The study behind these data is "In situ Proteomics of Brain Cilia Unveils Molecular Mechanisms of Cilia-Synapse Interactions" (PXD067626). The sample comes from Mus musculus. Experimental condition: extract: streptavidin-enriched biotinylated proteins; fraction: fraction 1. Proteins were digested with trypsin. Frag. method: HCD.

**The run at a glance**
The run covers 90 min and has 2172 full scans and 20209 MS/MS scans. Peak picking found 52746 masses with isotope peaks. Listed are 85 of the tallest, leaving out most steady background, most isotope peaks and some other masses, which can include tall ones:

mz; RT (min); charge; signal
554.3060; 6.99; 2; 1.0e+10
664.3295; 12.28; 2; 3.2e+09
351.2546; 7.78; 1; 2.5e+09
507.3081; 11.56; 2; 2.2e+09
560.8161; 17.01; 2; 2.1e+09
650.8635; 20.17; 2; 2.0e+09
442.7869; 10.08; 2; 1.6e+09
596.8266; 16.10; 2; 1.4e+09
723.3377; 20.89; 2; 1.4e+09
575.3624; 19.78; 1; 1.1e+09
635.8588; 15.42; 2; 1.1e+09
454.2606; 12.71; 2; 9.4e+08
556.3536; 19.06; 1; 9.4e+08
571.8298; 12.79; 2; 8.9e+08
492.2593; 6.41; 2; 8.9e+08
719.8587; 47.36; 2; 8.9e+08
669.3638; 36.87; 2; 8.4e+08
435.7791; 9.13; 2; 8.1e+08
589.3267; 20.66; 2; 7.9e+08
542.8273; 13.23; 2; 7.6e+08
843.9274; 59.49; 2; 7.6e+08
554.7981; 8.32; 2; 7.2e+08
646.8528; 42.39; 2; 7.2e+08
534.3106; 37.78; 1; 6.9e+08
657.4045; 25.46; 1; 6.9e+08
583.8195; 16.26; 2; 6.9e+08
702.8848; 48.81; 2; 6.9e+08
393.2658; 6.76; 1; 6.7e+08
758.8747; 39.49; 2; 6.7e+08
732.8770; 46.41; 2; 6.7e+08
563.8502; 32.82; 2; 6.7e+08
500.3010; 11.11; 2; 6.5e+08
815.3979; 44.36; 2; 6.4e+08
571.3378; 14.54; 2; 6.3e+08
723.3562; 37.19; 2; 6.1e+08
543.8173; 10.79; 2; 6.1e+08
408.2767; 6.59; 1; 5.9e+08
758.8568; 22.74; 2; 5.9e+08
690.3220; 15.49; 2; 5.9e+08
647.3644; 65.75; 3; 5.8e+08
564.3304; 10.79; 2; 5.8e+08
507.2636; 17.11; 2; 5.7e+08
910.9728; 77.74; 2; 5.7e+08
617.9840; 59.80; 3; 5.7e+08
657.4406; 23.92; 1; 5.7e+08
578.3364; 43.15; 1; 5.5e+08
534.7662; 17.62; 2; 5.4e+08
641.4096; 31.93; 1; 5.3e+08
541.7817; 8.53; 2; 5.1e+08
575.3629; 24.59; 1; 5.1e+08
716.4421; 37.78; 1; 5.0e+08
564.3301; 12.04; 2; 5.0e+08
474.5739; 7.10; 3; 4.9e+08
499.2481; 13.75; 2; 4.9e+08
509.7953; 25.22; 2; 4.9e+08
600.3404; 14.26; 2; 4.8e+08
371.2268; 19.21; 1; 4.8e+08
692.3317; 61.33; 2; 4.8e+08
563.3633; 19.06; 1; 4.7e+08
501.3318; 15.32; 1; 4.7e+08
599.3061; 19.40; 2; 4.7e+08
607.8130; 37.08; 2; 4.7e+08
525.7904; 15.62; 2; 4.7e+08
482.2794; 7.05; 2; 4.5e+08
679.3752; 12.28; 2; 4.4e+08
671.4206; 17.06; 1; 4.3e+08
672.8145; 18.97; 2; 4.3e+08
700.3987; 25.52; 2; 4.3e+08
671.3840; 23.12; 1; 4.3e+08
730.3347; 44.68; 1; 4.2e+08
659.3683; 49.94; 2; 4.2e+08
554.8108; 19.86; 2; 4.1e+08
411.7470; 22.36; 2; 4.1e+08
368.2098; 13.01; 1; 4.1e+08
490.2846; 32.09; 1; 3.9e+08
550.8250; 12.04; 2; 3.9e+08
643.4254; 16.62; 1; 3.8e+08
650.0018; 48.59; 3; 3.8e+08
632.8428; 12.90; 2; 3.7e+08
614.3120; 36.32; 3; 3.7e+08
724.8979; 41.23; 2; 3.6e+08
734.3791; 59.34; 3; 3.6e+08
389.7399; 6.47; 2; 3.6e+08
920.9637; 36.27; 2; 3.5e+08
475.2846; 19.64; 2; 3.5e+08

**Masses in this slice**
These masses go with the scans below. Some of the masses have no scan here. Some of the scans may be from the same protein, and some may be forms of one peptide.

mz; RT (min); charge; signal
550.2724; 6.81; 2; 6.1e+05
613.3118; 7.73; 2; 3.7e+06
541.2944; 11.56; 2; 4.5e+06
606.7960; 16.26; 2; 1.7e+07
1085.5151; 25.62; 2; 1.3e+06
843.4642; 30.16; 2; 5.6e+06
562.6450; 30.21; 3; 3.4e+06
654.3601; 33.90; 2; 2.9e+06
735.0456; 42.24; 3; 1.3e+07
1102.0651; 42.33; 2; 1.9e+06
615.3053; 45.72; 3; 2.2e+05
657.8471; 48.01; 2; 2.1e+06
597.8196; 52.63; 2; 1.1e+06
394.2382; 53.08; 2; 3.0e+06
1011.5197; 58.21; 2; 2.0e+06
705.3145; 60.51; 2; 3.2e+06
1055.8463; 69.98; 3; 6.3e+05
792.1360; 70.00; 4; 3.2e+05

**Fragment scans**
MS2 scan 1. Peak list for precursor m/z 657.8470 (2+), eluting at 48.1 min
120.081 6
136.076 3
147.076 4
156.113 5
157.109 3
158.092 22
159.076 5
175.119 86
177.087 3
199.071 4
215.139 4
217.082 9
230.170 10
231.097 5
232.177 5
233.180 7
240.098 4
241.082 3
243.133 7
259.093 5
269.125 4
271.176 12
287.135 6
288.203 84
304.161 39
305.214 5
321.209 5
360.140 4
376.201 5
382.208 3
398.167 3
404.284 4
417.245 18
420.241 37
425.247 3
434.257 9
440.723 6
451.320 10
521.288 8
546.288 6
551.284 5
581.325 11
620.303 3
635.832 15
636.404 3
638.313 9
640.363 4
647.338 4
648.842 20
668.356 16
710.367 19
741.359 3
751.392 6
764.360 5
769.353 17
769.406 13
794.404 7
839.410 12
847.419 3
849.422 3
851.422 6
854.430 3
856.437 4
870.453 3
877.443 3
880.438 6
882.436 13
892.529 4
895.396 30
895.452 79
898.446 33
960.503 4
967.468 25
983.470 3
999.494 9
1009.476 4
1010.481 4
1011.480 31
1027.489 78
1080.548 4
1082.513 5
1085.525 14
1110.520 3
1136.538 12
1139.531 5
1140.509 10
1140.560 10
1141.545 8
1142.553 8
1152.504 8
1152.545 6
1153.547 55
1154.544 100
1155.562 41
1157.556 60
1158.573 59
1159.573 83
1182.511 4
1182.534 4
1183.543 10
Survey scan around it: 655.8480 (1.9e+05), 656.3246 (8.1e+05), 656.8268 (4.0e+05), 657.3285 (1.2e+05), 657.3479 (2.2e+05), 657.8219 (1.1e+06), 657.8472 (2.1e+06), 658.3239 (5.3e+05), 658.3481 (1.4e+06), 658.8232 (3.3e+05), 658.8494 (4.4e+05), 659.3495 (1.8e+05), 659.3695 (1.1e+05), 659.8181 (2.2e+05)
Ion assignments: 120.08 -> imm F | 157.11 -> y1-H2O+ | 158.09 -> y1-NH3+ | 175.12 -> y1+ | 271.18 -> y2-NH3+ | 288.20 -> y2+ | 305.21 -> intact tag | 360.14 -> internal-TEE | 417.25 -> y3+ | 420.24 -> b1+ | 521.29 -> b2+ | 546.29 -> y4+ | 640.36 -> a3+ | 647.34 -> y5+ | 648.84 -> p-H2O++ | 668.36 -> b3+ | 751.39 -> b4-H2O+ | 769.41 -> b4+ | 794.40 -> y6+ | 870.45 -> a5+ | 877.44 -> y7-H2O+ | 880.44 -> b5-H2O+ | 895.45 -> y7+ | 898.45 -> b5+ | 999.49 -> a6+ | 1009.48 -> b6-H2O+ | 1010.48 -> b6-H2O+ iso1 | 1027.49 -> b6+
Assignment: [+304.2071]-DTFTEELR
Conf.: confident
Close rivals: none
Protein: Ncbp2 antisense 2 (head to head) (Ncbp2as2, A0A0J9YTR2)

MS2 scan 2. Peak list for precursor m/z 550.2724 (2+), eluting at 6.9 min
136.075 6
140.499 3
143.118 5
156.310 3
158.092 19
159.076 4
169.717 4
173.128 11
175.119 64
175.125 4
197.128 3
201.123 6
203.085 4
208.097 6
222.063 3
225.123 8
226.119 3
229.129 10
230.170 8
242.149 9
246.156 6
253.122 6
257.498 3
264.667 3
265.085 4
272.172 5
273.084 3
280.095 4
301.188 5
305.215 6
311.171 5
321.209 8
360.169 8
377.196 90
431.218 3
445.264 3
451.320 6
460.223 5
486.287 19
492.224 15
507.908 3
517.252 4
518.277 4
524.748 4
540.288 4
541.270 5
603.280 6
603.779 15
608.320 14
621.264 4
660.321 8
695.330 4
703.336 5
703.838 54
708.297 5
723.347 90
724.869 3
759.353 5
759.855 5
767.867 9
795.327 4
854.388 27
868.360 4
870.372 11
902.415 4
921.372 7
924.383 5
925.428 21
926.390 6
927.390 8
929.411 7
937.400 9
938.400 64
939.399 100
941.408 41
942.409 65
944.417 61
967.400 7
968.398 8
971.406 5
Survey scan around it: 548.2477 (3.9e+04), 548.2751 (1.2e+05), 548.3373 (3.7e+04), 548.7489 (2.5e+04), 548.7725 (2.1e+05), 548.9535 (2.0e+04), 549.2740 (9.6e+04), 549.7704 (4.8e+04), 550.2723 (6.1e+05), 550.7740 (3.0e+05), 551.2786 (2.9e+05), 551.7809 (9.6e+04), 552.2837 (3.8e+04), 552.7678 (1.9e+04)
Ion assignments: 158.09 -> y1-NH3+ | 175.12 -> y1+ | 229.13 -> y2-NH3+ | 246.16 -> y2+ | 305.22 -> intact tag | 360.17 -> y3-NH3+ | 377.20 -> y3+ | 492.22 -> y4+ | 541.27 -> p-H2O++ | 608.32 -> b3+ | 621.26 -> y5+ | 708.30 -> y6+ | 723.35 -> b4+ | 854.39 -> b5+ | 925.43 -> b6+
Assignment: [+304.2071]-SSEDMAR
Conf.: confident
Close rivals: none
Protein: Translation initiation factor eIF2B subunit beta (Eif2b2, Q99LD9)

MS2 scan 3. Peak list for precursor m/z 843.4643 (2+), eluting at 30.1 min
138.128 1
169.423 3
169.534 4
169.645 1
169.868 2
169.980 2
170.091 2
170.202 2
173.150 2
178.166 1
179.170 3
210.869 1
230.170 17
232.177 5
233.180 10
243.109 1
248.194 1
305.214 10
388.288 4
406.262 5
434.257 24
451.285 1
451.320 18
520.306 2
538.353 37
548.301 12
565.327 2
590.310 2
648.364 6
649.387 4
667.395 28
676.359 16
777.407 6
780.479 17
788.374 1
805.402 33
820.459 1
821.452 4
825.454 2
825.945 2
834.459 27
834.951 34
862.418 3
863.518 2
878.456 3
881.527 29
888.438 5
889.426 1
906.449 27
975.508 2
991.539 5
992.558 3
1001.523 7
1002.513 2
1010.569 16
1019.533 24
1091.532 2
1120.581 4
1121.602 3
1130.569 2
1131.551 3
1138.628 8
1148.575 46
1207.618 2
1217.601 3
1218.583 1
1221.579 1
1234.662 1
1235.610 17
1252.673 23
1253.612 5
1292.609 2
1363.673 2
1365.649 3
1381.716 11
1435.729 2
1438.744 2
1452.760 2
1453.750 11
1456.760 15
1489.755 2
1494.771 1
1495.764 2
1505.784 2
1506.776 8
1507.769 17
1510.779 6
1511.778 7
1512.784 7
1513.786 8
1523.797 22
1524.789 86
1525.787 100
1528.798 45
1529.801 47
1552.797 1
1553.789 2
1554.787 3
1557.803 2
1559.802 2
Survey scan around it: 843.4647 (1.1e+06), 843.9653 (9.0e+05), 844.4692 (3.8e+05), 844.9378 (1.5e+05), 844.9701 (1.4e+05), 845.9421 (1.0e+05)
Ion assignments: 243.11 -> internal-NQ | 305.21 -> intact tag | 406.26 -> a1+ | 434.26 -> b1+ | 451.32 -> y1+ | 520.31 -> a2+ | 538.35 -> y2+ | 548.30 -> b2+ | 648.36 -> a3+ | 649.39 -> y3-H2O+ | 667.40 -> y3+ | 676.36 -> b3+ | 777.41 -> a4+ | 780.48 -> y4+ | 788.37 -> b4-NH3+ | 805.40 -> b4+ | 834.46 -> p-H2O++ | 834.95 -> p-NH3++ | 863.52 -> y5-H2O+ | 878.46 -> a5+ | 881.53 -> y5+ | 888.44 -> b5-H2O+ | 889.43 -> b5-NH3+ | 906.45 -> b5+ | 991.54 -> a6+ | 992.56 -> y6-H2O+ | 1001.52 -> b6-H2O+ | 1002.51 -> b6-NH3+ | 1010.57 -> y6+ | 1019.53 -> b6+ | 1120.58 -> a7+ | 1121.60 -> y7-NH3+ | 1130.57 -> b7-H2O+ | 1131.55 -> b7-NH3+ | 1138.63 -> y7+ | 1148.58 -> b7+ | 1207.62 -> a8+ | 1217.60 -> b8-H2O+ | 1218.58 -> b8-NH3+ | 1234.66 -> y8-H2O+ | 1235.61 -> b8+ | 1252.67 -> y8+
Assignment: [+304.2071]-ENQETLESK[+304.2071]
Conf.: confident
Close rivals: none
Protein: STE20-like serine/threonine-protein kinase (Slk, O54988)

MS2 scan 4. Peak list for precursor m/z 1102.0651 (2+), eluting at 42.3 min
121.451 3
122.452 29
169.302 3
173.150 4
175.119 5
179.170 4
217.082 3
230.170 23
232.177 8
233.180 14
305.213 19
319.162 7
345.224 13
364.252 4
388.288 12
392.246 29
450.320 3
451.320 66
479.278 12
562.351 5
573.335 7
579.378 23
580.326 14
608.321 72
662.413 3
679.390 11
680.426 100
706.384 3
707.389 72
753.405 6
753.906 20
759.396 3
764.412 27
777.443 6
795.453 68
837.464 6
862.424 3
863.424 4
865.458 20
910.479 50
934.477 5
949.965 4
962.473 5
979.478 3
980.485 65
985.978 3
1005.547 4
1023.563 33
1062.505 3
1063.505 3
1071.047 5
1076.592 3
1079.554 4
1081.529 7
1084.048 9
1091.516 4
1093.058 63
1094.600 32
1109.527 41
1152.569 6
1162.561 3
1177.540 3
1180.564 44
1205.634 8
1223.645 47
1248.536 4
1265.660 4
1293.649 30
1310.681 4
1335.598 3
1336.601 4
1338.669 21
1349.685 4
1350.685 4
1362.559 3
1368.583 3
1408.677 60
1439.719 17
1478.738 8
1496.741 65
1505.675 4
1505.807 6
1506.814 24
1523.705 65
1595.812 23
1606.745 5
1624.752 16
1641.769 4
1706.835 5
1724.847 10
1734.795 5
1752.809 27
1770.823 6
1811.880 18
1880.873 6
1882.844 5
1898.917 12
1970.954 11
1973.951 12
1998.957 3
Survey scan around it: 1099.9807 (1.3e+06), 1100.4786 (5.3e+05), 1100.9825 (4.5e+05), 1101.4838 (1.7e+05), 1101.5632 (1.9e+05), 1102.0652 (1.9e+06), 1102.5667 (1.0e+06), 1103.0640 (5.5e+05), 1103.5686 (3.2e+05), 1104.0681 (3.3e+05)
Ion assignments: 217.08 -> internal-SE | 305.21 -> intact tag | 364.25 -> a1+ | 392.25 -> b1+ | 451.32 -> y1+ | 479.28 -> b2+ | 562.35 -> y2-NH3+ | 579.38 -> y2+ | 580.33 -> a3+ | 608.32 -> b3+ | 662.41 -> y3-H2O+ | 679.39 -> a4+ | 680.43 -> y3+ | 707.39 -> b4+ | 764.41 -> b5+ | 777.44 -> y4-H2O+ | 795.45 -> y4+ | 837.46 -> a6+ | 865.46 -> b6+ | 910.48 -> y5+ | 962.47 -> b7-H2O+ | 980.49 -> b7+ | 1005.55 -> y6-H2O+ | 1023.56 -> y6+ | 1076.59 -> y7-H2O+ | 1081.53 -> a8+ | 1091.52 -> b8-H2O+ | 1093.06 -> p-H2O++ | 1094.60 -> y7+ | 1109.53 -> b8+ | 1152.57 -> a9+ | 1162.56 -> b9-H2O+ | 1180.56 -> b9+ | 1205.63 -> y8-H2O+ | 1223.65 -> y8+ | 1265.66 -> a10+ | 1293.65 -> b10+ | 1338.67 -> y9+ | 1408.68 -> b11+ | 1439.72 -> y10+ | 1478.74 -> y11-H2O+ | 1496.74 -> y11+ | 1523.71 -> b12+ | 1595.81 -> y12+ | 1606.75 -> b13-H2O+ | 1624.75 -> b13+ | 1706.84 -> y13-H2O+ | 1724.85 -> y13+ | 1734.80 -> b14-H2O+ | 1752.81 -> b14+ | 1811.88 -> y14+
Assignment: [+304.2071]-SSEVGTDEALDDTQK[+304.2071]
Conf.: confident
Close rivals: none
Protein: STE20-like serine/threonine-protein kinase (Slk, O54988)

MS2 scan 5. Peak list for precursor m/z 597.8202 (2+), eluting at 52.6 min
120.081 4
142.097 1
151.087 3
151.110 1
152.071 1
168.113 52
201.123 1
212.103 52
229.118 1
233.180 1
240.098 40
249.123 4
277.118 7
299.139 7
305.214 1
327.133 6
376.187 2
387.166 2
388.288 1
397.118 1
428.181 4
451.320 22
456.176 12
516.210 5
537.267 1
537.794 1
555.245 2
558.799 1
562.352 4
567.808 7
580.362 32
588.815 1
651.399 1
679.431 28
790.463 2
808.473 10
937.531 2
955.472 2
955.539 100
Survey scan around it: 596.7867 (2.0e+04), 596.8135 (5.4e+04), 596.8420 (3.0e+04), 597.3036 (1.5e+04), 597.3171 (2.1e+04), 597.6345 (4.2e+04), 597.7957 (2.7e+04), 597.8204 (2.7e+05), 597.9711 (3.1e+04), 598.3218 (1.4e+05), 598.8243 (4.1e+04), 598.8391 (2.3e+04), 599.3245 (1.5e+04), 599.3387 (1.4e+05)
Ion assignments: 305.21 -> intact tag | 387.17 -> b3+ | 451.32 -> y1+ | 516.21 -> b4+ | 562.35 -> y2-H2O+ | 580.36 -> y2+ | 588.82 -> p-H2O++ | 679.43 -> y3+ | 790.46 -> y4-H2O+ | 808.47 -> y4+
Assignment: [+42.0106]-VMNEVEK[+304.2071]
Conf.: likely
Close rivals: none
Protein: STE20-like serine/threonine-protein kinase (Slk, O54988), if the peptide is right

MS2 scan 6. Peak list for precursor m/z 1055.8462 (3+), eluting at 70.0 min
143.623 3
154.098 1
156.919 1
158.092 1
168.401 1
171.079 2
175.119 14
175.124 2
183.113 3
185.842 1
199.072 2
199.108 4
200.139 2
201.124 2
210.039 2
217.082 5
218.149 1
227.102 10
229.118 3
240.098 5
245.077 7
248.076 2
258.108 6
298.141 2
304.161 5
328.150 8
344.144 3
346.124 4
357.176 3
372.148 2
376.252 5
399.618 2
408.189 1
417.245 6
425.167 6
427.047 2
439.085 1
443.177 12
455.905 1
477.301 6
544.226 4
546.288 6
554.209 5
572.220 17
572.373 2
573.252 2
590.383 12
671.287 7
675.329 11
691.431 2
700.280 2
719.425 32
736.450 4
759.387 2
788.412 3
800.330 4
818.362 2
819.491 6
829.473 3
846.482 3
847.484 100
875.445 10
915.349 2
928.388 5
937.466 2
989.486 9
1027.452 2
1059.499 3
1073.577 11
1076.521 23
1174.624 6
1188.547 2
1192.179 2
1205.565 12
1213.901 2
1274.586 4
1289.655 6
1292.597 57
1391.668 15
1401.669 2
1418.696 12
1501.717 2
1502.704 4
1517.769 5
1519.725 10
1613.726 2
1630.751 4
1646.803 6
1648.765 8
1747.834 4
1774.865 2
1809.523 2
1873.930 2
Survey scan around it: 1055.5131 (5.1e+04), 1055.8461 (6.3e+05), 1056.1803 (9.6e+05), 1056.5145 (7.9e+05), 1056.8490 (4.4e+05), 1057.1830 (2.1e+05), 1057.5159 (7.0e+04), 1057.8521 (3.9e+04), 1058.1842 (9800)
Ion assignments: 158.09 -> y1-NH3+ | 175.12 -> y1+ | 183.11 -> internal-SI-H2O | 199.07 -> internal-TD-H2O | 199.11 -> internal-PE-CO | 201.12 -> internal-SI | 217.08 -> internal-TD | 227.10 -> internal-PE | 229.12 -> internal-EV | 240.10 -> internal-EQ-H2O | 245.08 -> internal-DE | 258.11 -> internal-EQ | 304.16 -> y2+ | 328.15 -> internal-PET | 344.14 -> internal-DEV | 346.12 -> internal-ETD | 357.18 -> internal-VEQ | 376.25 -> b1+ | 417.25 -> y3+ | 443.18 -> internal-PETD | 477.30 -> b2+ | 546.29 -> y4+ | 572.22 -> internal-PETDE | 572.37 -> b3-H2O+ | 590.38 -> b3+ | 671.29 -> internal-PETDEV | 675.33 -> y5+ | 691.43 -> a4+ | 719.43 -> b4+ | 788.41 -> y6+ | 819.49 -> a5+ | 829.47 -> b5-H2O+ | 847.48 -> b5+ | 875.45 -> y7+ | 989.49 -> y8+ | 1059.50 -> y9-NH3+ | 1073.58 -> b7+ | 1076.52 -> y9+ | 1174.62 -> b8+ | 1188.55 -> y10-NH3+ | 1205.57 -> y10+ | 1274.59 -> y11-H2O+ | 1289.66 -> b9+ | 1292.60 -> y11+ | 1391.67 -> y12+ | 1401.67 -> b10-NH3+ | 1418.70 -> b10+ | 1501.72 -> y13-H2O+ | 1502.70 -> y13-NH3+ | 1517.77 -> b11+ | 1519.73 -> y13+ | 1630.75 -> y14-H2O+ | 1646.80 -> b12+ | 1648.77 -> y14+ | 1747.83 -> y15+ | 1774.87 -> b13+ | 1873.93 -> b14+
Assignment: [+304.2071]-ATLEQPETDEVEQVSESNSIEELER
Conf.: confident
Close rivals: none
Protein: STE20-like serine/threonine-protein kinase (Slk, O54988)

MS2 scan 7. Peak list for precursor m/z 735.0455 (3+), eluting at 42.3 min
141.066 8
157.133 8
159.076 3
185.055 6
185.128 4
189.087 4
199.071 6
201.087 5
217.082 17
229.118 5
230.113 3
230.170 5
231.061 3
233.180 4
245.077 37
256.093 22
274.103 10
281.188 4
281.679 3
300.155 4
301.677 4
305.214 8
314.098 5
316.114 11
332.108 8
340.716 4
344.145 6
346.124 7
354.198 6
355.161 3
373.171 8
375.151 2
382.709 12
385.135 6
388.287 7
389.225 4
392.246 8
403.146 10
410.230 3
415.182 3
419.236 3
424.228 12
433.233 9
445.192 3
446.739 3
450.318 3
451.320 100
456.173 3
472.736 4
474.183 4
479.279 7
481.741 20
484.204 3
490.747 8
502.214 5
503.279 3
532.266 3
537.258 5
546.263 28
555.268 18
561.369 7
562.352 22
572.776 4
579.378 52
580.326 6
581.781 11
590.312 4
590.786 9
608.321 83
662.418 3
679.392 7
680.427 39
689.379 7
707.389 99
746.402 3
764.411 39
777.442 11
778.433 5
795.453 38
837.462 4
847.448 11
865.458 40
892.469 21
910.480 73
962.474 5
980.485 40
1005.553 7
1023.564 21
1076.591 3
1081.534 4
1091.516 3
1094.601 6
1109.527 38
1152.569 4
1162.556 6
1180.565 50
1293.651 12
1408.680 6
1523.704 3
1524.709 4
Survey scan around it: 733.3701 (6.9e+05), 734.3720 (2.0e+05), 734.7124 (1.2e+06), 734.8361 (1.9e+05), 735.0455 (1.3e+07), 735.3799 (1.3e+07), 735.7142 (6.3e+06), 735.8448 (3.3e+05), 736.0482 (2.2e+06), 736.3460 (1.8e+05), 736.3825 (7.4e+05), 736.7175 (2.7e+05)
The same neutral mass as scan 4, at another charge and at about the same time. Shared peaks include that scan's b12+, y1+, y2+, y3+, y4+, y5+, y6+ and y7+.
Ion assignments: 141.07 -> internal-GT-H2O | 157.13 -> internal-AL-CO | 159.08 -> internal-GT | 185.13 -> internal-AL | 189.09 -> internal-SE-CO | 199.07 -> internal-SE-H2O | 201.09 -> internal-EA | 217.08 -> internal-SE | 229.12 -> internal-EV | 230.11 -> internal-TQ | 231.06 -> internal-DD | 245.08 -> internal-DE | 256.09 -> internal-GTD-H2O | 274.10 -> internal-GTD | 281.68 -> y2-NH3++ | 300.16 -> internal-ALD | 305.21 -> intact tag | 314.10 -> internal-DDT-H2O | 316.11 -> internal-DEA | 332.11 -> internal-DDT | 340.72 -> y3++ | 344.15 -> internal-LDD | 346.12 -> internal-TDE | 373.17 -> internal-SEVG | 389.23 -> y4-H2O++ | 392.25 -> b1+ | 403.15 -> internal-GTDE | 415.18 -> internal-ALDD | 445.19 -> internal-LDDT | 446.74 -> y5-H2O++ | 451.32 -> y1+ | 479.28 -> b2+ | 503.28 -> y6-H2O++ | 561.37 -> y2-H2O+ | 562.35 -> y2-NH3+ | 579.38 -> y2+ | 580.33 -> a3+ | 590.31 -> b3-H2O+ | 608.32 -> b3+ | 662.42 -> y3-H2O+ | 679.39 -> a4+ | 680.43 -> y3+ | 689.38 -> b4-H2O+ | 707.39 -> b4+ | 746.40 -> b5-H2O+ | 764.41 -> b5+ | 777.44 -> y4-H2O+ | 778.43 -> y4-NH3+ | 795.45 -> y4+ | 837.46 -> a6+ | 847.45 -> b6-H2O+ | 865.46 -> b6+ | 892.47 -> y5-H2O+ | 910.48 -> y5+ | 962.47 -> b7-H2O+ | 980.49 -> b7+ | 1005.55 -> y6-H2O+ | 1023.56 -> y6+ | 1076.59 -> y7-H2O+ | 1081.53 -> a8+ | 1091.52 -> b8-H2O+ | 1094.60 -> y7+ | 1109.53 -> b8+ | 1152.57 -> a9+ | 1162.56 -> b9-H2O+ | 1180.57 -> b9+ | 1293.65 -> b10+ | 1408.68 -> b11+ | 1523.70 -> b12+ | 1524.71 -> b12+ iso1
Assignment: [+304.2071]-SSEVGTDEALDDTQK[+304.2071]
Conf.: confident
Close rivals: none
Protein: STE20-like serine/threonine-protein kinase (Slk, O54988)

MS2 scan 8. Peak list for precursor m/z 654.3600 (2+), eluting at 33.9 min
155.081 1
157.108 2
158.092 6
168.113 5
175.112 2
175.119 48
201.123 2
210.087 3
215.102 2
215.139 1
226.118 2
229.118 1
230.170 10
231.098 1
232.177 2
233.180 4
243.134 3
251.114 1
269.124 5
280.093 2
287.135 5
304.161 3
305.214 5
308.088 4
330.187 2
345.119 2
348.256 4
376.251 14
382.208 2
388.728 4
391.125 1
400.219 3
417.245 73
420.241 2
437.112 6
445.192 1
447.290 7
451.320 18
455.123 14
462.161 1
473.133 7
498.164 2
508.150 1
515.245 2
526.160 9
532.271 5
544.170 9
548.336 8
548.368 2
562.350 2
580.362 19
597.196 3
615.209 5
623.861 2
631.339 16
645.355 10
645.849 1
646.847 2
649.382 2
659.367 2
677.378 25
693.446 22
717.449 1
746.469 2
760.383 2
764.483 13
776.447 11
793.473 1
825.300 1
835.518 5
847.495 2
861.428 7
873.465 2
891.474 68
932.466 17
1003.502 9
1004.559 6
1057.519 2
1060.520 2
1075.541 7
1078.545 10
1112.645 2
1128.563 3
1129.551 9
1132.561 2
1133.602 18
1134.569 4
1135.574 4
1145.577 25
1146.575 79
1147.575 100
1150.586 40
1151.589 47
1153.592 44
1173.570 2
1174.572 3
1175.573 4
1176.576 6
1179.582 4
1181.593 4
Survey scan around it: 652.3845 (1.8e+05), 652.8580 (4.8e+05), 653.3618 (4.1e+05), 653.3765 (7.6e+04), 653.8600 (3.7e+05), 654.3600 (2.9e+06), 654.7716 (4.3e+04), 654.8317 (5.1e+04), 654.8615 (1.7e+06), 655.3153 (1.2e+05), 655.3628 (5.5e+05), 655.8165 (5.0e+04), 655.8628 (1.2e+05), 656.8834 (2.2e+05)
Ion assignments: 157.11 -> y1-H2O+ | 158.09 -> y1-NH3+ | 175.12 -> y1+ | 287.14 -> y2-NH3+ | 304.16 -> y2+ | 305.21 -> intact tag | 348.26 -> a1+ | 376.25 -> b1+ | 400.22 -> y3-NH3+ | 417.25 -> y3+ | 445.19 -> internal-TEVD | 447.29 -> b2+ | 515.25 -> y4-NH3+ | 532.27 -> y4+ | 548.34 -> b3+ | 631.34 -> y5+ | 645.36 -> p-H2O++ | 645.85 -> p-NH3++ | 649.38 -> a4+ | 659.37 -> b4-H2O+ | 677.38 -> b4+ | 760.38 -> y6+ | 776.45 -> b5+ | 861.43 -> y7+ | 873.47 -> b6-H2O+ | 891.47 -> b6+ | 932.47 -> y8+ | 1004.56 -> b7+ | 1133.60 -> b8+
Assignment: [+304.2071]-AATEVDLER
Conf.: confident
Close rivals: none
Protein: STE20-like serine/threonine-protein kinase (Slk, O54988)

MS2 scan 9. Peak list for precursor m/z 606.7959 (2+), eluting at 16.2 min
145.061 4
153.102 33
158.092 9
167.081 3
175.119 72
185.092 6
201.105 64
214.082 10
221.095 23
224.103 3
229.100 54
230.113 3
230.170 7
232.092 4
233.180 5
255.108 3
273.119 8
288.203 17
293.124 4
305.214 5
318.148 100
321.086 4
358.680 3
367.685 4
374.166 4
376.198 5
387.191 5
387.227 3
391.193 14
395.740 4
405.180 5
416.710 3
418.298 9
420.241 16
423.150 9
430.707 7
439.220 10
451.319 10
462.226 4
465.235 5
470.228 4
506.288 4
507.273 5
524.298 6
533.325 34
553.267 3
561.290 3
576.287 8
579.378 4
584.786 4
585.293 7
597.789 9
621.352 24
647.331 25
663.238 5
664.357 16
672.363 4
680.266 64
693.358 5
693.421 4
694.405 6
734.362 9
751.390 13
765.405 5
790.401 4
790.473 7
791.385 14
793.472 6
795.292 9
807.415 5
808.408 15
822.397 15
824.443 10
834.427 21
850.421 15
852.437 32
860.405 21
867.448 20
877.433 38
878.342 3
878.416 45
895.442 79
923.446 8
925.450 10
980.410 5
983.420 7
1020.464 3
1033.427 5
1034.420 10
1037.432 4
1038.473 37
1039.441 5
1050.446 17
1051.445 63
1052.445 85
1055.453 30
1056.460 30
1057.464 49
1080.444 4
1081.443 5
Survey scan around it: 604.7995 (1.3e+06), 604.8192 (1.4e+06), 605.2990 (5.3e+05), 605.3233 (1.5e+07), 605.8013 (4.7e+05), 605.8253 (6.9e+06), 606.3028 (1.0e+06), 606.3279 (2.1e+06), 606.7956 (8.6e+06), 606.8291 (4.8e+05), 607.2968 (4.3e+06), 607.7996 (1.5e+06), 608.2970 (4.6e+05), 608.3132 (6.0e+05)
Ion assignments: 158.09 -> y1-NH3+ | 175.12 -> y1+ | 273.12 -> y2-NH3+ | 305.21 -> intact tag | 374.17 -> y3-NH3+ | 391.19 -> y3+ | 418.30 -> b1+ | 533.33 -> b2+ | 597.79 -> p-H2O++ | 663.24 -> y5-NH3+ | 680.27 -> y5+ | 693.36 -> b3+ | 795.29 -> y6+ | 822.40 -> b4+ | 923.45 -> b5+ | 1020.46 -> b6-H2O+ | 1038.47 -> b6+
Assignment: [+304.2071]-LDC[+57.0215]ETDR
Conf.: confident
Close rivals: none
Protein: Ras-related protein Rab-12 (Rab12, P35283)

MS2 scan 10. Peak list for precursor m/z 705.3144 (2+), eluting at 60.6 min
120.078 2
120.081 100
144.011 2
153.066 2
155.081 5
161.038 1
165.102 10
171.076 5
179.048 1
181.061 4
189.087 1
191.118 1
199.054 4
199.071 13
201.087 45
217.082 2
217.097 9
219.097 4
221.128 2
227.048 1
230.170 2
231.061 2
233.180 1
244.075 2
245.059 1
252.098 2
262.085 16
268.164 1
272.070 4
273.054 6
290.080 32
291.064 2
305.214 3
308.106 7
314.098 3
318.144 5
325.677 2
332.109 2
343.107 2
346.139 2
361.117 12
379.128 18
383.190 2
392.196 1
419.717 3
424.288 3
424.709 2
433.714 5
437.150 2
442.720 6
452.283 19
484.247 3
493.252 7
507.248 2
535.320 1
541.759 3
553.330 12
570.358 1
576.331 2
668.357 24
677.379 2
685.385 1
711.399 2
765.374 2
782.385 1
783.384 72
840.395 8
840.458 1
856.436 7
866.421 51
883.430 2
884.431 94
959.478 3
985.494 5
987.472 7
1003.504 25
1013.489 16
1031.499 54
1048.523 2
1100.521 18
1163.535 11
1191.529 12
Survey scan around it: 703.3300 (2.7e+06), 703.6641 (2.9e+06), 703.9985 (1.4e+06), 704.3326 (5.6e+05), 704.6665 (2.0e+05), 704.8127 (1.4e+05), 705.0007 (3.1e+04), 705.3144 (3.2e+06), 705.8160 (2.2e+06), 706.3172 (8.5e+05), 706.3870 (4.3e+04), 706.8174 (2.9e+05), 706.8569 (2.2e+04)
Ion assignments: 120.08 -> imm F | 189.09 -> internal-TD-CO | 199.07 -> internal-TD-H2O | 201.09 -> y2-H2O+ | 217.08 -> internal-TD | 219.10 -> y2+ | 231.06 -> internal-DD | 262.09 -> internal-C[+57.0215]E-CO | 272.07 -> internal-C[+57.0215]E-H2O | 290.08 -> internal-C[+57.0215]E | 305.21 -> intact tag | 308.11 -> internal-FC[+57.0215] | 314.10 -> internal-TDD-H2O | 332.11 -> internal-TDD | 361.12 -> y3-H2O+ | 379.13 -> y3+ | 424.29 -> a1+ | 437.15 -> internal-FC[+57.0215]E | 452.28 -> b1+ | 535.32 -> b2-H2O+ | 553.33 -> b2+ | 668.36 -> b3+ | 765.37 -> b4-H2O+ | 783.38 -> b4+ | 856.44 -> a5+ | 866.42 -> b5-H2O+ | 884.43 -> b5+ | 1003.50 -> a6+ | 1013.49 -> b6-H2O+ | 1031.50 -> b6+ | 1163.54 -> a7+ | 1191.53 -> b7+
Assignment: [+304.2071]-FTDDTFC[+57.0215]EA
Conf.: confident
Close rivals: none
Protein: Ras-related protein Rab-12 (Rab12, P35283)

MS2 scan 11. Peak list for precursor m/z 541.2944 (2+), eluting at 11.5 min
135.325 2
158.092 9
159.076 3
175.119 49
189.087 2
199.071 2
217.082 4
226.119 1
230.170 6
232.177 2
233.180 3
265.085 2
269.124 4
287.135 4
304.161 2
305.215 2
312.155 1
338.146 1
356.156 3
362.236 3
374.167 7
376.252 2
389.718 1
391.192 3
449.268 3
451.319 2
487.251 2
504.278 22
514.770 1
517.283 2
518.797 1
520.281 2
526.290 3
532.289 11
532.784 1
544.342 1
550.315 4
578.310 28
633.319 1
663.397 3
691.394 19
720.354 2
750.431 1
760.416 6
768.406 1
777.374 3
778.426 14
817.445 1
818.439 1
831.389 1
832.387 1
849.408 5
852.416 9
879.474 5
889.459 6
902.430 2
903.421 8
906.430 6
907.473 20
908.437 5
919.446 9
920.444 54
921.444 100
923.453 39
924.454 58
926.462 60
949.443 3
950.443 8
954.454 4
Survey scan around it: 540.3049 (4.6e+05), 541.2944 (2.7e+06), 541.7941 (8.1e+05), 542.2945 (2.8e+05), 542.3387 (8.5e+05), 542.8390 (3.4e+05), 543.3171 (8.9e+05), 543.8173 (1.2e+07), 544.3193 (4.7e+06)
Ion assignments: 158.09 -> y1-NH3+ | 175.12 -> y1+ | 287.14 -> y2-NH3+ | 304.16 -> y2+ | 305.22 -> intact tag | 362.24 -> b1+ | 374.17 -> y3-NH3+ | 391.19 -> y3+ | 449.27 -> b2+ | 487.25 -> y4-NH3+ | 504.28 -> y4+ | 532.29 -> p-H2O++ | 532.78 -> p-NH3++ | 550.32 -> a3+ | 578.31 -> b3+ | 633.32 -> y5+ | 663.40 -> a4+ | 691.39 -> b4+ | 720.35 -> y6+ | 750.43 -> a5+ | 760.42 -> b5-H2O+ | 778.43 -> b5+ | 879.47 -> a6+ | 889.46 -> b6-H2O+ | 907.47 -> b6+
Assignment: [+304.2071]-GSELSER
Conf.: probable
Close rivals: [+304.2071]-GSEISER, unlikely
Protein: Translation initiation factor eIF2B subunit beta (Eif2b2, Q99LD9) (or a close relative)

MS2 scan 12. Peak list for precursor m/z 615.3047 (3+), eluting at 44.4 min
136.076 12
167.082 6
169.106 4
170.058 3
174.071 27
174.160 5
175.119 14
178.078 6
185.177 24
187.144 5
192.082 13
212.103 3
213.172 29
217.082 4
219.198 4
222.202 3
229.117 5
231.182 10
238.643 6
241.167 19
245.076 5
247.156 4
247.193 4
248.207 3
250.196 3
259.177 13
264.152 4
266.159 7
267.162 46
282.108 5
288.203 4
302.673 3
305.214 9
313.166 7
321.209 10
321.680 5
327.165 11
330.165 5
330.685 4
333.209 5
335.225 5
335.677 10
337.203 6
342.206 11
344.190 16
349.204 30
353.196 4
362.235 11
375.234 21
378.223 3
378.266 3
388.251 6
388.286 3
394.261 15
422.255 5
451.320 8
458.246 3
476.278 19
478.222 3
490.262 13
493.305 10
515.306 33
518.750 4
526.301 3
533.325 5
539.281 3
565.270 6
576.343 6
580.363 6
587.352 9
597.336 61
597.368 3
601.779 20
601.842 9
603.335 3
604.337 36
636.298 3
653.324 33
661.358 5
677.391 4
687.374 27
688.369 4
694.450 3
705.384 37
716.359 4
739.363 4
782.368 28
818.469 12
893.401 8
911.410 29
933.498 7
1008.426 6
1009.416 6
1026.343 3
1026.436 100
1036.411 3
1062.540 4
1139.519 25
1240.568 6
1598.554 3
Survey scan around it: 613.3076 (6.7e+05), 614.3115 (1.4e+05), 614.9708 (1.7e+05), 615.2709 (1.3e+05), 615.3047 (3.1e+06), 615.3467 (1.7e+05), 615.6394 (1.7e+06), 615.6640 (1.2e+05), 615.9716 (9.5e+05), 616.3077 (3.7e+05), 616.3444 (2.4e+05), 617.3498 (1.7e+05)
Ion assignments: 136.08 -> imm Y | 175.12 -> y1+ | 217.08 -> internal-DE-CO | 229.12 -> internal-ID | 245.08 -> internal-DE | 288.20 -> y2+ | 305.21 -> intact tag | 327.17 -> y5++ | 330.17 -> internal-TID | 362.24 -> b1+ | 375.23 -> y3+ | 476.28 -> b2+ | 490.26 -> y4+ | 576.34 -> a3+ | 604.34 -> b3+ | 636.30 -> y5-NH3+ | 653.32 -> y5+ | 677.39 -> a4+ | 687.37 -> b4-H2O+ | 705.38 -> b4+ | 782.37 -> y6+ | 818.47 -> b5+ | 893.40 -> y7-H2O+ | 911.41 -> y7+ | 933.50 -> b6+ | 1008.43 -> y8-H2O+ | 1009.42 -> y8-NH3+ | 1026.44 -> y8+ | 1062.54 -> b7+ | 1139.52 -> y9+ | 1240.57 -> y10+
Assignment: [+304.2071]-GNQTIDEEYDSIR
Conf.: confident
Close rivals: none
Protein: Proton myo-inositol cotransporter (Slc2a13, Q3UHK1)

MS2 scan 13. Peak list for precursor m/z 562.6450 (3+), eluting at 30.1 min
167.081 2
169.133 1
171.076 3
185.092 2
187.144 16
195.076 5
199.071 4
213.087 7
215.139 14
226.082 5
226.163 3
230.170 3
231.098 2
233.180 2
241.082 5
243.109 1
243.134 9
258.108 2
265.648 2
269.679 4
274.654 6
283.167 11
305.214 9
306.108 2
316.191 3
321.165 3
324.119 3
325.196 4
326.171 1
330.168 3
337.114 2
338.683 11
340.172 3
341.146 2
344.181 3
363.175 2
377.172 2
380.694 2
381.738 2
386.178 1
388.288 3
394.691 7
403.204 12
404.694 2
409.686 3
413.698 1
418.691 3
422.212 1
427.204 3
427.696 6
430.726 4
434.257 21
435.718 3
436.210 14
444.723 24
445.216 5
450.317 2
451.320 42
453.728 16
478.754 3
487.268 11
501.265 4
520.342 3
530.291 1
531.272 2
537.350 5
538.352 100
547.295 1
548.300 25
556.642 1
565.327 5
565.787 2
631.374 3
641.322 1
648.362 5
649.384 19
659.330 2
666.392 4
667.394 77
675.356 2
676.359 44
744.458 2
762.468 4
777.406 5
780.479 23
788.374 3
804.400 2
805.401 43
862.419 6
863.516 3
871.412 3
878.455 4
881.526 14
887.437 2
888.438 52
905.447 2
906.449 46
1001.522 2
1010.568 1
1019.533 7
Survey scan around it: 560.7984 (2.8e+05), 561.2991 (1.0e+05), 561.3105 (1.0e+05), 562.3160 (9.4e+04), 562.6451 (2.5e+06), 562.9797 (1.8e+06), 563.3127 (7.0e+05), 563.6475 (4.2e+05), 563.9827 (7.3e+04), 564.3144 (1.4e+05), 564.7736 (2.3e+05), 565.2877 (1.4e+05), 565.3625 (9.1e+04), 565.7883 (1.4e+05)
Same neutral mass as scan 3, at another charge and at about the same time. Recurring here: that scan's b5+, b6+, y1+, y2+, y3+, y4+, y5+ and y6+.
Ion assignments: 187.14 -> internal-TL-CO | 213.09 -> internal-ET-H2O | 215.14 -> internal-TL | 226.16 -> y1++ | 231.10 -> internal-ET | 243.11 -> internal-NQ | 243.13 -> internal-LE | 258.11 -> internal-QE | 269.68 -> y2++ | 305.21 -> intact tag | 325.20 -> y3-H2O++ | 326.17 -> internal-ETL-H2O | 330.17 -> internal-LES | 344.18 -> internal-ETL | 381.74 -> y4-H2O++ | 434.26 -> b1+ | 451.32 -> y1+ | 520.34 -> y2-H2O+ | 530.29 -> b2-H2O+ | 531.27 -> b2-NH3+ | 538.35 -> y2+ | 548.30 -> b2+ | 556.64 -> p-H2O+++ | 648.36 -> a3+ | 649.38 -> y3-H2O+ | 659.33 -> b3-NH3+ | 667.39 -> y3+ | 676.36 -> b3+ | 762.47 -> y4-H2O+ | 777.41 -> a4+ | 780.48 -> y4+ | 788.37 -> b4-NH3+ | 805.40 -> b4+ | 863.52 -> y5-H2O+ | 878.46 -> a5+ | 881.53 -> y5+ | 888.44 -> b5-H2O+ | 906.45 -> b5+ | 1001.52 -> b6-H2O+ | 1010.57 -> y6+ | 1019.53 -> b6+
Assignment: [+304.2071]-ENQETLESK[+304.2071]
Conf.: confident
Close rivals: none
Protein: STE20-like serine/threonine-protein kinase (Slk, O54988)

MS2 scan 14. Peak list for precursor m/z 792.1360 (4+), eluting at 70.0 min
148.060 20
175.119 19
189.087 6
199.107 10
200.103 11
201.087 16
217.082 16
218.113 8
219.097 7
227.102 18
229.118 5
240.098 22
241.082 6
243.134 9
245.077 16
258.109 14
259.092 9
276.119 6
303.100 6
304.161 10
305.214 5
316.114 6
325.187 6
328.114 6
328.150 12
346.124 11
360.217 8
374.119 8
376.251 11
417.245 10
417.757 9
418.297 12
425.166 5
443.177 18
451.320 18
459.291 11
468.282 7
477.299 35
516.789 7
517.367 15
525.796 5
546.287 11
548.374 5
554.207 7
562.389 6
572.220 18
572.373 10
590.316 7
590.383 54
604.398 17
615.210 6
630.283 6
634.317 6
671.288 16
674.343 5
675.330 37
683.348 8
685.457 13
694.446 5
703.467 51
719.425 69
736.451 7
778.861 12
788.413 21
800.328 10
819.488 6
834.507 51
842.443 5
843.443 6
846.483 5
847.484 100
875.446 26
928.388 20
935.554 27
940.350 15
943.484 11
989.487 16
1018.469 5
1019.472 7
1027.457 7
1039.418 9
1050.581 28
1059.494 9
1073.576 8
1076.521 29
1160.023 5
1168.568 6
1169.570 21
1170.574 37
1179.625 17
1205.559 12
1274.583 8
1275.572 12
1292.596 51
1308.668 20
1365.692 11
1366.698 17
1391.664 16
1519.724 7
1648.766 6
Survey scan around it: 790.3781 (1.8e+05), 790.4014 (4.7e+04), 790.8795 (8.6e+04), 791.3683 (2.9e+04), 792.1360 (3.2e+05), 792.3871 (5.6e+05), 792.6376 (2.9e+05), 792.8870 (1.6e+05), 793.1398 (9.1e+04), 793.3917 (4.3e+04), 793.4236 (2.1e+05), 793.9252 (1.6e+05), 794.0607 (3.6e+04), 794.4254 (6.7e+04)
The same neutral mass as scan 6, at another charge and at about the same time. The peaks in common include that scan's y7+, y8+, y9+, y10+, y11+, y12+, y13+ and y14+.
Ion assignments: 175.12 -> y1+ | 189.09 -> internal-TD-CO | 199.11 -> internal-PE-CO | 217.08 -> internal-TD | 227.10 -> internal-PE | 229.12 -> internal-EV | 240.10 -> internal-EQ-H2O | 241.08 -> internal-EE-H2O | 243.13 -> internal-LE | 245.08 -> internal-DE | 258.11 -> internal-EQ | 259.09 -> internal-EE | 304.16 -> y2+ | 305.21 -> intact tag | 328.11 -> internal-ETD-H2O | 328.15 -> internal-PET | 346.12 -> internal-ETD | 376.25 -> b1+ | 417.25 -> y3+ | 443.18 -> internal-PETD | 459.29 -> b2-H2O+ | 477.30 -> b2+ | 546.29 -> y4+ | 562.39 -> a3+ | 572.22 -> internal-PETDE | 572.37 -> b3-H2O+ | 590.38 -> b3+ | 671.29 -> internal-PETDEV | 675.33 -> y5+ | 719.43 -> b4+ | 788.41 -> y6+ | 819.49 -> a5+ | 847.48 -> b5+ | 875.45 -> y7+ | 989.49 -> y8+ | 1059.49 -> y9-NH3+ | 1073.58 -> b7+ | 1076.52 -> y9+ | 1160.02 -> y20++ | 1205.56 -> y10+ | 1274.58 -> y11-H2O+ | 1275.57 -> y11-NH3+ | 1292.60 -> y11+ | 1391.66 -> y12+ | 1519.72 -> y13+ | 1648.77 -> y14+
Assignment: [+304.2071]-ATLEQPETDEVEQVSESNSIEELER
Conf.: confident
Close rivals: none
Protein: STE20-like serine/threonine-protein kinase (Slk, O54988)

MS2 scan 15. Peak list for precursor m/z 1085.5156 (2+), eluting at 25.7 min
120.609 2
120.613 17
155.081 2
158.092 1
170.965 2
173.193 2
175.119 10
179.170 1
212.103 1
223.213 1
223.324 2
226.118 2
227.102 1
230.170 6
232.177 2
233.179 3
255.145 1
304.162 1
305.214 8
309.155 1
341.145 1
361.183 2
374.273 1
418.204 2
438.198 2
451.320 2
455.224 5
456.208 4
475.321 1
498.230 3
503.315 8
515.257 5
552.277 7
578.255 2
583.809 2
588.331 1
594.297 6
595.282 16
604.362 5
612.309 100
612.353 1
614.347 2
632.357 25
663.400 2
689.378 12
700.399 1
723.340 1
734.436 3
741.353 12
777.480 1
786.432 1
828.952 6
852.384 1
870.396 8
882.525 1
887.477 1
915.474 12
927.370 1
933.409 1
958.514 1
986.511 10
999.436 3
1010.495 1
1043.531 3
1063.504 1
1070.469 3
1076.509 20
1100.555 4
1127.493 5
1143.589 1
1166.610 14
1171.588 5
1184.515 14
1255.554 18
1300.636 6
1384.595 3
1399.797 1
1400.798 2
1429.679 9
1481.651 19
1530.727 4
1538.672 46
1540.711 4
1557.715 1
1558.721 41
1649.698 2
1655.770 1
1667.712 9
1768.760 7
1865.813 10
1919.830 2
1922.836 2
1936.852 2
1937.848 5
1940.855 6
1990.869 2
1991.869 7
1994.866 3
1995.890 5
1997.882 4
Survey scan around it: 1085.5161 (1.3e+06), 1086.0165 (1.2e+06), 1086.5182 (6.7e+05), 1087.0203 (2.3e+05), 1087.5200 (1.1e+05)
Ion assignments: 155.08 -> internal-GP | 158.09 -> y1-NH3+ | 175.12 -> y1+ | 212.10 -> internal-PGG | 227.10 -> internal-PE | 304.16 -> y2+ | 305.21 -> intact tag | 309.16 -> internal-PPGG | 341.15 -> internal-PGGE | 361.18 -> y3+ | 374.27 -> a1+ | 418.20 -> y4+ | 438.20 -> internal-PPGGE | 475.32 -> a2+ | 498.23 -> y5-NH3+ | 503.32 -> b2+ | 515.26 -> y5+ | 594.30 -> y6-H2O+ | 595.28 -> y6-NH3+ | 604.36 -> a3+ | 612.31 -> y6+ | 614.35 -> b3-H2O+ | 632.36 -> b3+ | 689.38 -> b4+ | 723.34 -> y7-H2O+ | 741.35 -> y7+ | 786.43 -> b5+ | 852.38 -> y8-H2O+ | 870.40 -> y8+ | 887.48 -> a6+ | 915.47 -> b6+ | 958.51 -> a7+ | 986.51 -> b7+ | 999.44 -> y9+ | 1043.53 -> b8+ | 1070.47 -> y10+ | 1076.51 -> p-H2O++ | 1100.56 -> b9+ | 1127.49 -> y11+ | 1143.59 -> a10+ | 1171.59 -> b10+ | 1184.52 -> y12+ | 1255.55 -> y13+ | 1300.64 -> b11+ | 1384.60 -> y14+ | 1429.68 -> b12+ | 1481.65 -> y15+ | 1530.73 -> a13+ | 1538.67 -> y16+ | 1540.71 -> b13-H2O+ | 1558.72 -> b13+ | 1649.70 -> y17-H2O+ | 1655.77 -> b14+ | 1667.71 -> y17+ | 1768.76 -> y18+
Assignment: [+304.2071]-PTEGPEAGGAEEEPPGGER
Conf.: confident
Close rivals: none
Protein: STE20-like serine/threonine-protein kinase (Slk, O54988)

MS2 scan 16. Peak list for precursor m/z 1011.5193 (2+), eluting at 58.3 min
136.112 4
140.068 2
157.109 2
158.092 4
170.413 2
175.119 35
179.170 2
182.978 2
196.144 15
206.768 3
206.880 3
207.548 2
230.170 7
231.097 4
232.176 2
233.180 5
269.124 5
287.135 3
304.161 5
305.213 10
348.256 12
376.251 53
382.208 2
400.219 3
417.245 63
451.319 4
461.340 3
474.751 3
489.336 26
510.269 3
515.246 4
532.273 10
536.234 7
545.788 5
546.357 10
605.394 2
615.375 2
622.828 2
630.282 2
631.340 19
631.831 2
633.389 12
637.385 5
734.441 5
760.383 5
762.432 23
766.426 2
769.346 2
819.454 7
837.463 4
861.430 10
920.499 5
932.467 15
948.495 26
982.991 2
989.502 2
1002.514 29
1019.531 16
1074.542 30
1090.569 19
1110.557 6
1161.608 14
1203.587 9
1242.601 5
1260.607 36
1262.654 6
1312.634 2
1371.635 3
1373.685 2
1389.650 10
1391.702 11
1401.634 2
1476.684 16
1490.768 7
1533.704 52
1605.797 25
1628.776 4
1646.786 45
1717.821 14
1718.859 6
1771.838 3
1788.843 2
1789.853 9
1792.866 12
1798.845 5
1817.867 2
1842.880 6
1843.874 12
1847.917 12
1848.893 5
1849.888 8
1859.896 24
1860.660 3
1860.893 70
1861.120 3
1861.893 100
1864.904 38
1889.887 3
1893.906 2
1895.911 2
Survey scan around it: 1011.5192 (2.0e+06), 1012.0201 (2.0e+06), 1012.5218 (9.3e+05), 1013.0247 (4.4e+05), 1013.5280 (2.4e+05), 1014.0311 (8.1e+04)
Relative to scan 8, this peptide measures about 714.32 Da heavier. Shared peaks include that scan's y1+, y2+, y3+, y4+, y5+, y6+, y7+ and y8+. Shifted by that mass: scan 8's b2+ to 1161.61 (b10+ here), b3+ to 1262.65 (b11+ here), b4+ to 1391.70 (b12+ here), b5+ to 1490.77 (b13+ here), b6+ to 1605.80 (b14+ here).
Ion assignments: 157.11 -> y1-H2O+ | 158.09 -> y1-NH3+ | 175.12 -> y1+ | 231.10 -> internal-TE | 287.14 -> y2-NH3+ | 304.16 -> y2+ | 305.21 -> intact tag | 348.26 -> a1+ | 376.25 -> b1+ | 400.22 -> y3-NH3+ | 417.25 -> y3+ | 461.34 -> a2+ | 489.34 -> b2+ | 515.25 -> y4-NH3+ | 532.27 -> y4+ | 546.36 -> b3+ | 605.39 -> a4+ | 615.38 -> b4-H2O+ | 631.34 -> y5+ | 633.39 -> b4+ | 734.44 -> a5+ | 760.38 -> y6+ | 762.43 -> b5+ | 819.45 -> b6+ | 861.43 -> y7+ | 920.50 -> a7+ | 932.47 -> y8+ | 948.50 -> b7+ | 1002.51 -> p-H2O++ | 1019.53 -> b8+ | 1074.54 -> y10+ | 1090.57 -> b9+ | 1161.61 -> b10+ | 1203.59 -> y11+ | 1242.60 -> y12-H2O+ | 1260.61 -> y12+ | 1262.65 -> b11+ | 1371.64 -> y13-H2O+ | 1373.69 -> b12-H2O+ | 1389.65 -> y13+ | 1391.70 -> b12+ | 1476.68 -> y14+ | 1490.77 -> b13+ | 1533.70 -> y15+ | 1605.80 -> b14+ | 1628.78 -> y16-H2O+ | 1646.79 -> y16+ | 1847.92 -> b16+
Assignment: [+304.2071]-ALGSEGEAAATEVDLER
Conf.: confident
Close rivals: none
Protein: STE20-like serine/threonine-protein kinase (Slk, O54988)

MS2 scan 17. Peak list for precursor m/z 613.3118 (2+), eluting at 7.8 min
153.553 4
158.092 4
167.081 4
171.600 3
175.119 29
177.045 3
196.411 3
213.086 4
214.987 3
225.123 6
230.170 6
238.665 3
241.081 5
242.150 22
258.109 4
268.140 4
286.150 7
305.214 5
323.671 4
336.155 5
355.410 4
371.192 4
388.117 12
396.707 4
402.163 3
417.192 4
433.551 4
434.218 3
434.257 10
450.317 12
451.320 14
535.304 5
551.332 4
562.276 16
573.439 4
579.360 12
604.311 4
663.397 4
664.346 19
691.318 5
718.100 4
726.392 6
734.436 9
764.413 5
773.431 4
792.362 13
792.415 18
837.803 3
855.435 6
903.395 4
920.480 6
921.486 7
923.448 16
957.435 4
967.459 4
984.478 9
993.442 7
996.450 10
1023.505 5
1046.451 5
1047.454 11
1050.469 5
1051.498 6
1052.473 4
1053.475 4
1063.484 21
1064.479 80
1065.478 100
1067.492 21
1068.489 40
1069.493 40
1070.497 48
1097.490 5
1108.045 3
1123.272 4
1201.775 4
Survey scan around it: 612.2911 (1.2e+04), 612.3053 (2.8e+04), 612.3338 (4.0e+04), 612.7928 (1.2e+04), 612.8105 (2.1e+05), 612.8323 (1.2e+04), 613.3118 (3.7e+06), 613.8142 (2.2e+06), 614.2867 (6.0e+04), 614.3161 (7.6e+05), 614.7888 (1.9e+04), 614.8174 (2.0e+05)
Ion assignments: 158.09 -> y1-NH3+ | 175.12 -> y1+ | 286.15 -> y2-NH3+ | 305.21 -> intact tag | 417.19 -> y3-NH3+ | 434.22 -> y3+ | 434.26 -> b1+ | 535.30 -> b2+ | 562.28 -> y4+ | 604.31 -> p-H2O++ | 664.35 -> b3+ | 691.32 -> y5+ | 792.36 -> y6+ | 923.45 -> b5+ | 1023.51 -> a6+ | 1051.50 -> b6+
Assignment: [+304.2071]-ETEQMQR
Conf.: confident
Close rivals: none
Protein: STE20-like serine/threonine-protein kinase (Slk, O54988)

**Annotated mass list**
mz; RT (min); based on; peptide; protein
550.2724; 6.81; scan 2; [+304.2071]-SSEDMAR; Eif2b2
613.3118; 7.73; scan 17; [+304.2071]-ETEQMQR; Slk
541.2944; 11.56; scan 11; [+304.2071]-GSELSER; Eif2b2 (or a close relative)
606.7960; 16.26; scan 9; [+304.2071]-LDC[+57.0215]ETDR; Rab12
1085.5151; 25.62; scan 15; [+304.2071]-PTEGPEAGGAEEEPPGGER; Slk
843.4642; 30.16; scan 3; [+304.2071]-ENQETLESK[+304.2071]; Slk
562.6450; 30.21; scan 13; [+304.2071]-ENQETLESK[+304.2071]; Slk
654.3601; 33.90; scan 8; [+304.2071]-AATEVDLER; Slk
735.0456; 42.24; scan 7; [+304.2071]-SSEVGTDEALDDTQK[+304.2071]; Slk
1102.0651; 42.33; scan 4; [+304.2071]-SSEVGTDEALDDTQK[+304.2071]; Slk
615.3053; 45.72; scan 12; [+304.2071]-GNQTIDEEYDSIR; Slc2a13
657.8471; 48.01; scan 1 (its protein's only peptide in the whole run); [+304.2071]-DTFTEELR; Ncbp2as2 (rests on one peptide)
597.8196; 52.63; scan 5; [+42.0106]-VMNEVEK[+304.2071] (uncertain); Slk, if the peptide is right
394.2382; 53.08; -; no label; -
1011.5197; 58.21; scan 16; [+304.2071]-ALGSEGEAAATEVDLER; Slk
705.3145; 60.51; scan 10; [+304.2071]-FTDDTFC[+57.0215]EA; Rab12
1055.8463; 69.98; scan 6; [+304.2071]-ATLEQPETDEVEQVSESNSIEELER; Slk
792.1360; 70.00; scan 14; [+304.2071]-ATLEQPETDEVEQVSESNSIEELER; Slk

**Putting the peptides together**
- Scans 2 and 11: 2 peptides of Translation initiation factor eIF2B subunit beta (Eif2b2, Q99LD9). These scans cover residues 8-14 and 30-36 of its 351 residues. 1 of the peptides could also come from a close relative.
- Scans 3, 4, 6, 7, 8, 13, 14, 15, 16 and 17: 7 peptides of STE20-like serine/threonine-protein kinase (Slk, O54988). These scans cover residues 472-480, 542-556, 583-601, 629-653, 663-679 and 1043-1049 of its 1233 residues. Scan 5 may belong here too.
- Scans 9 and 10: 2 peptides of Ras-related protein Rab-12 (Rab12, P35283). These scans cover residues 61-69 and 156-162 of its 243 residues.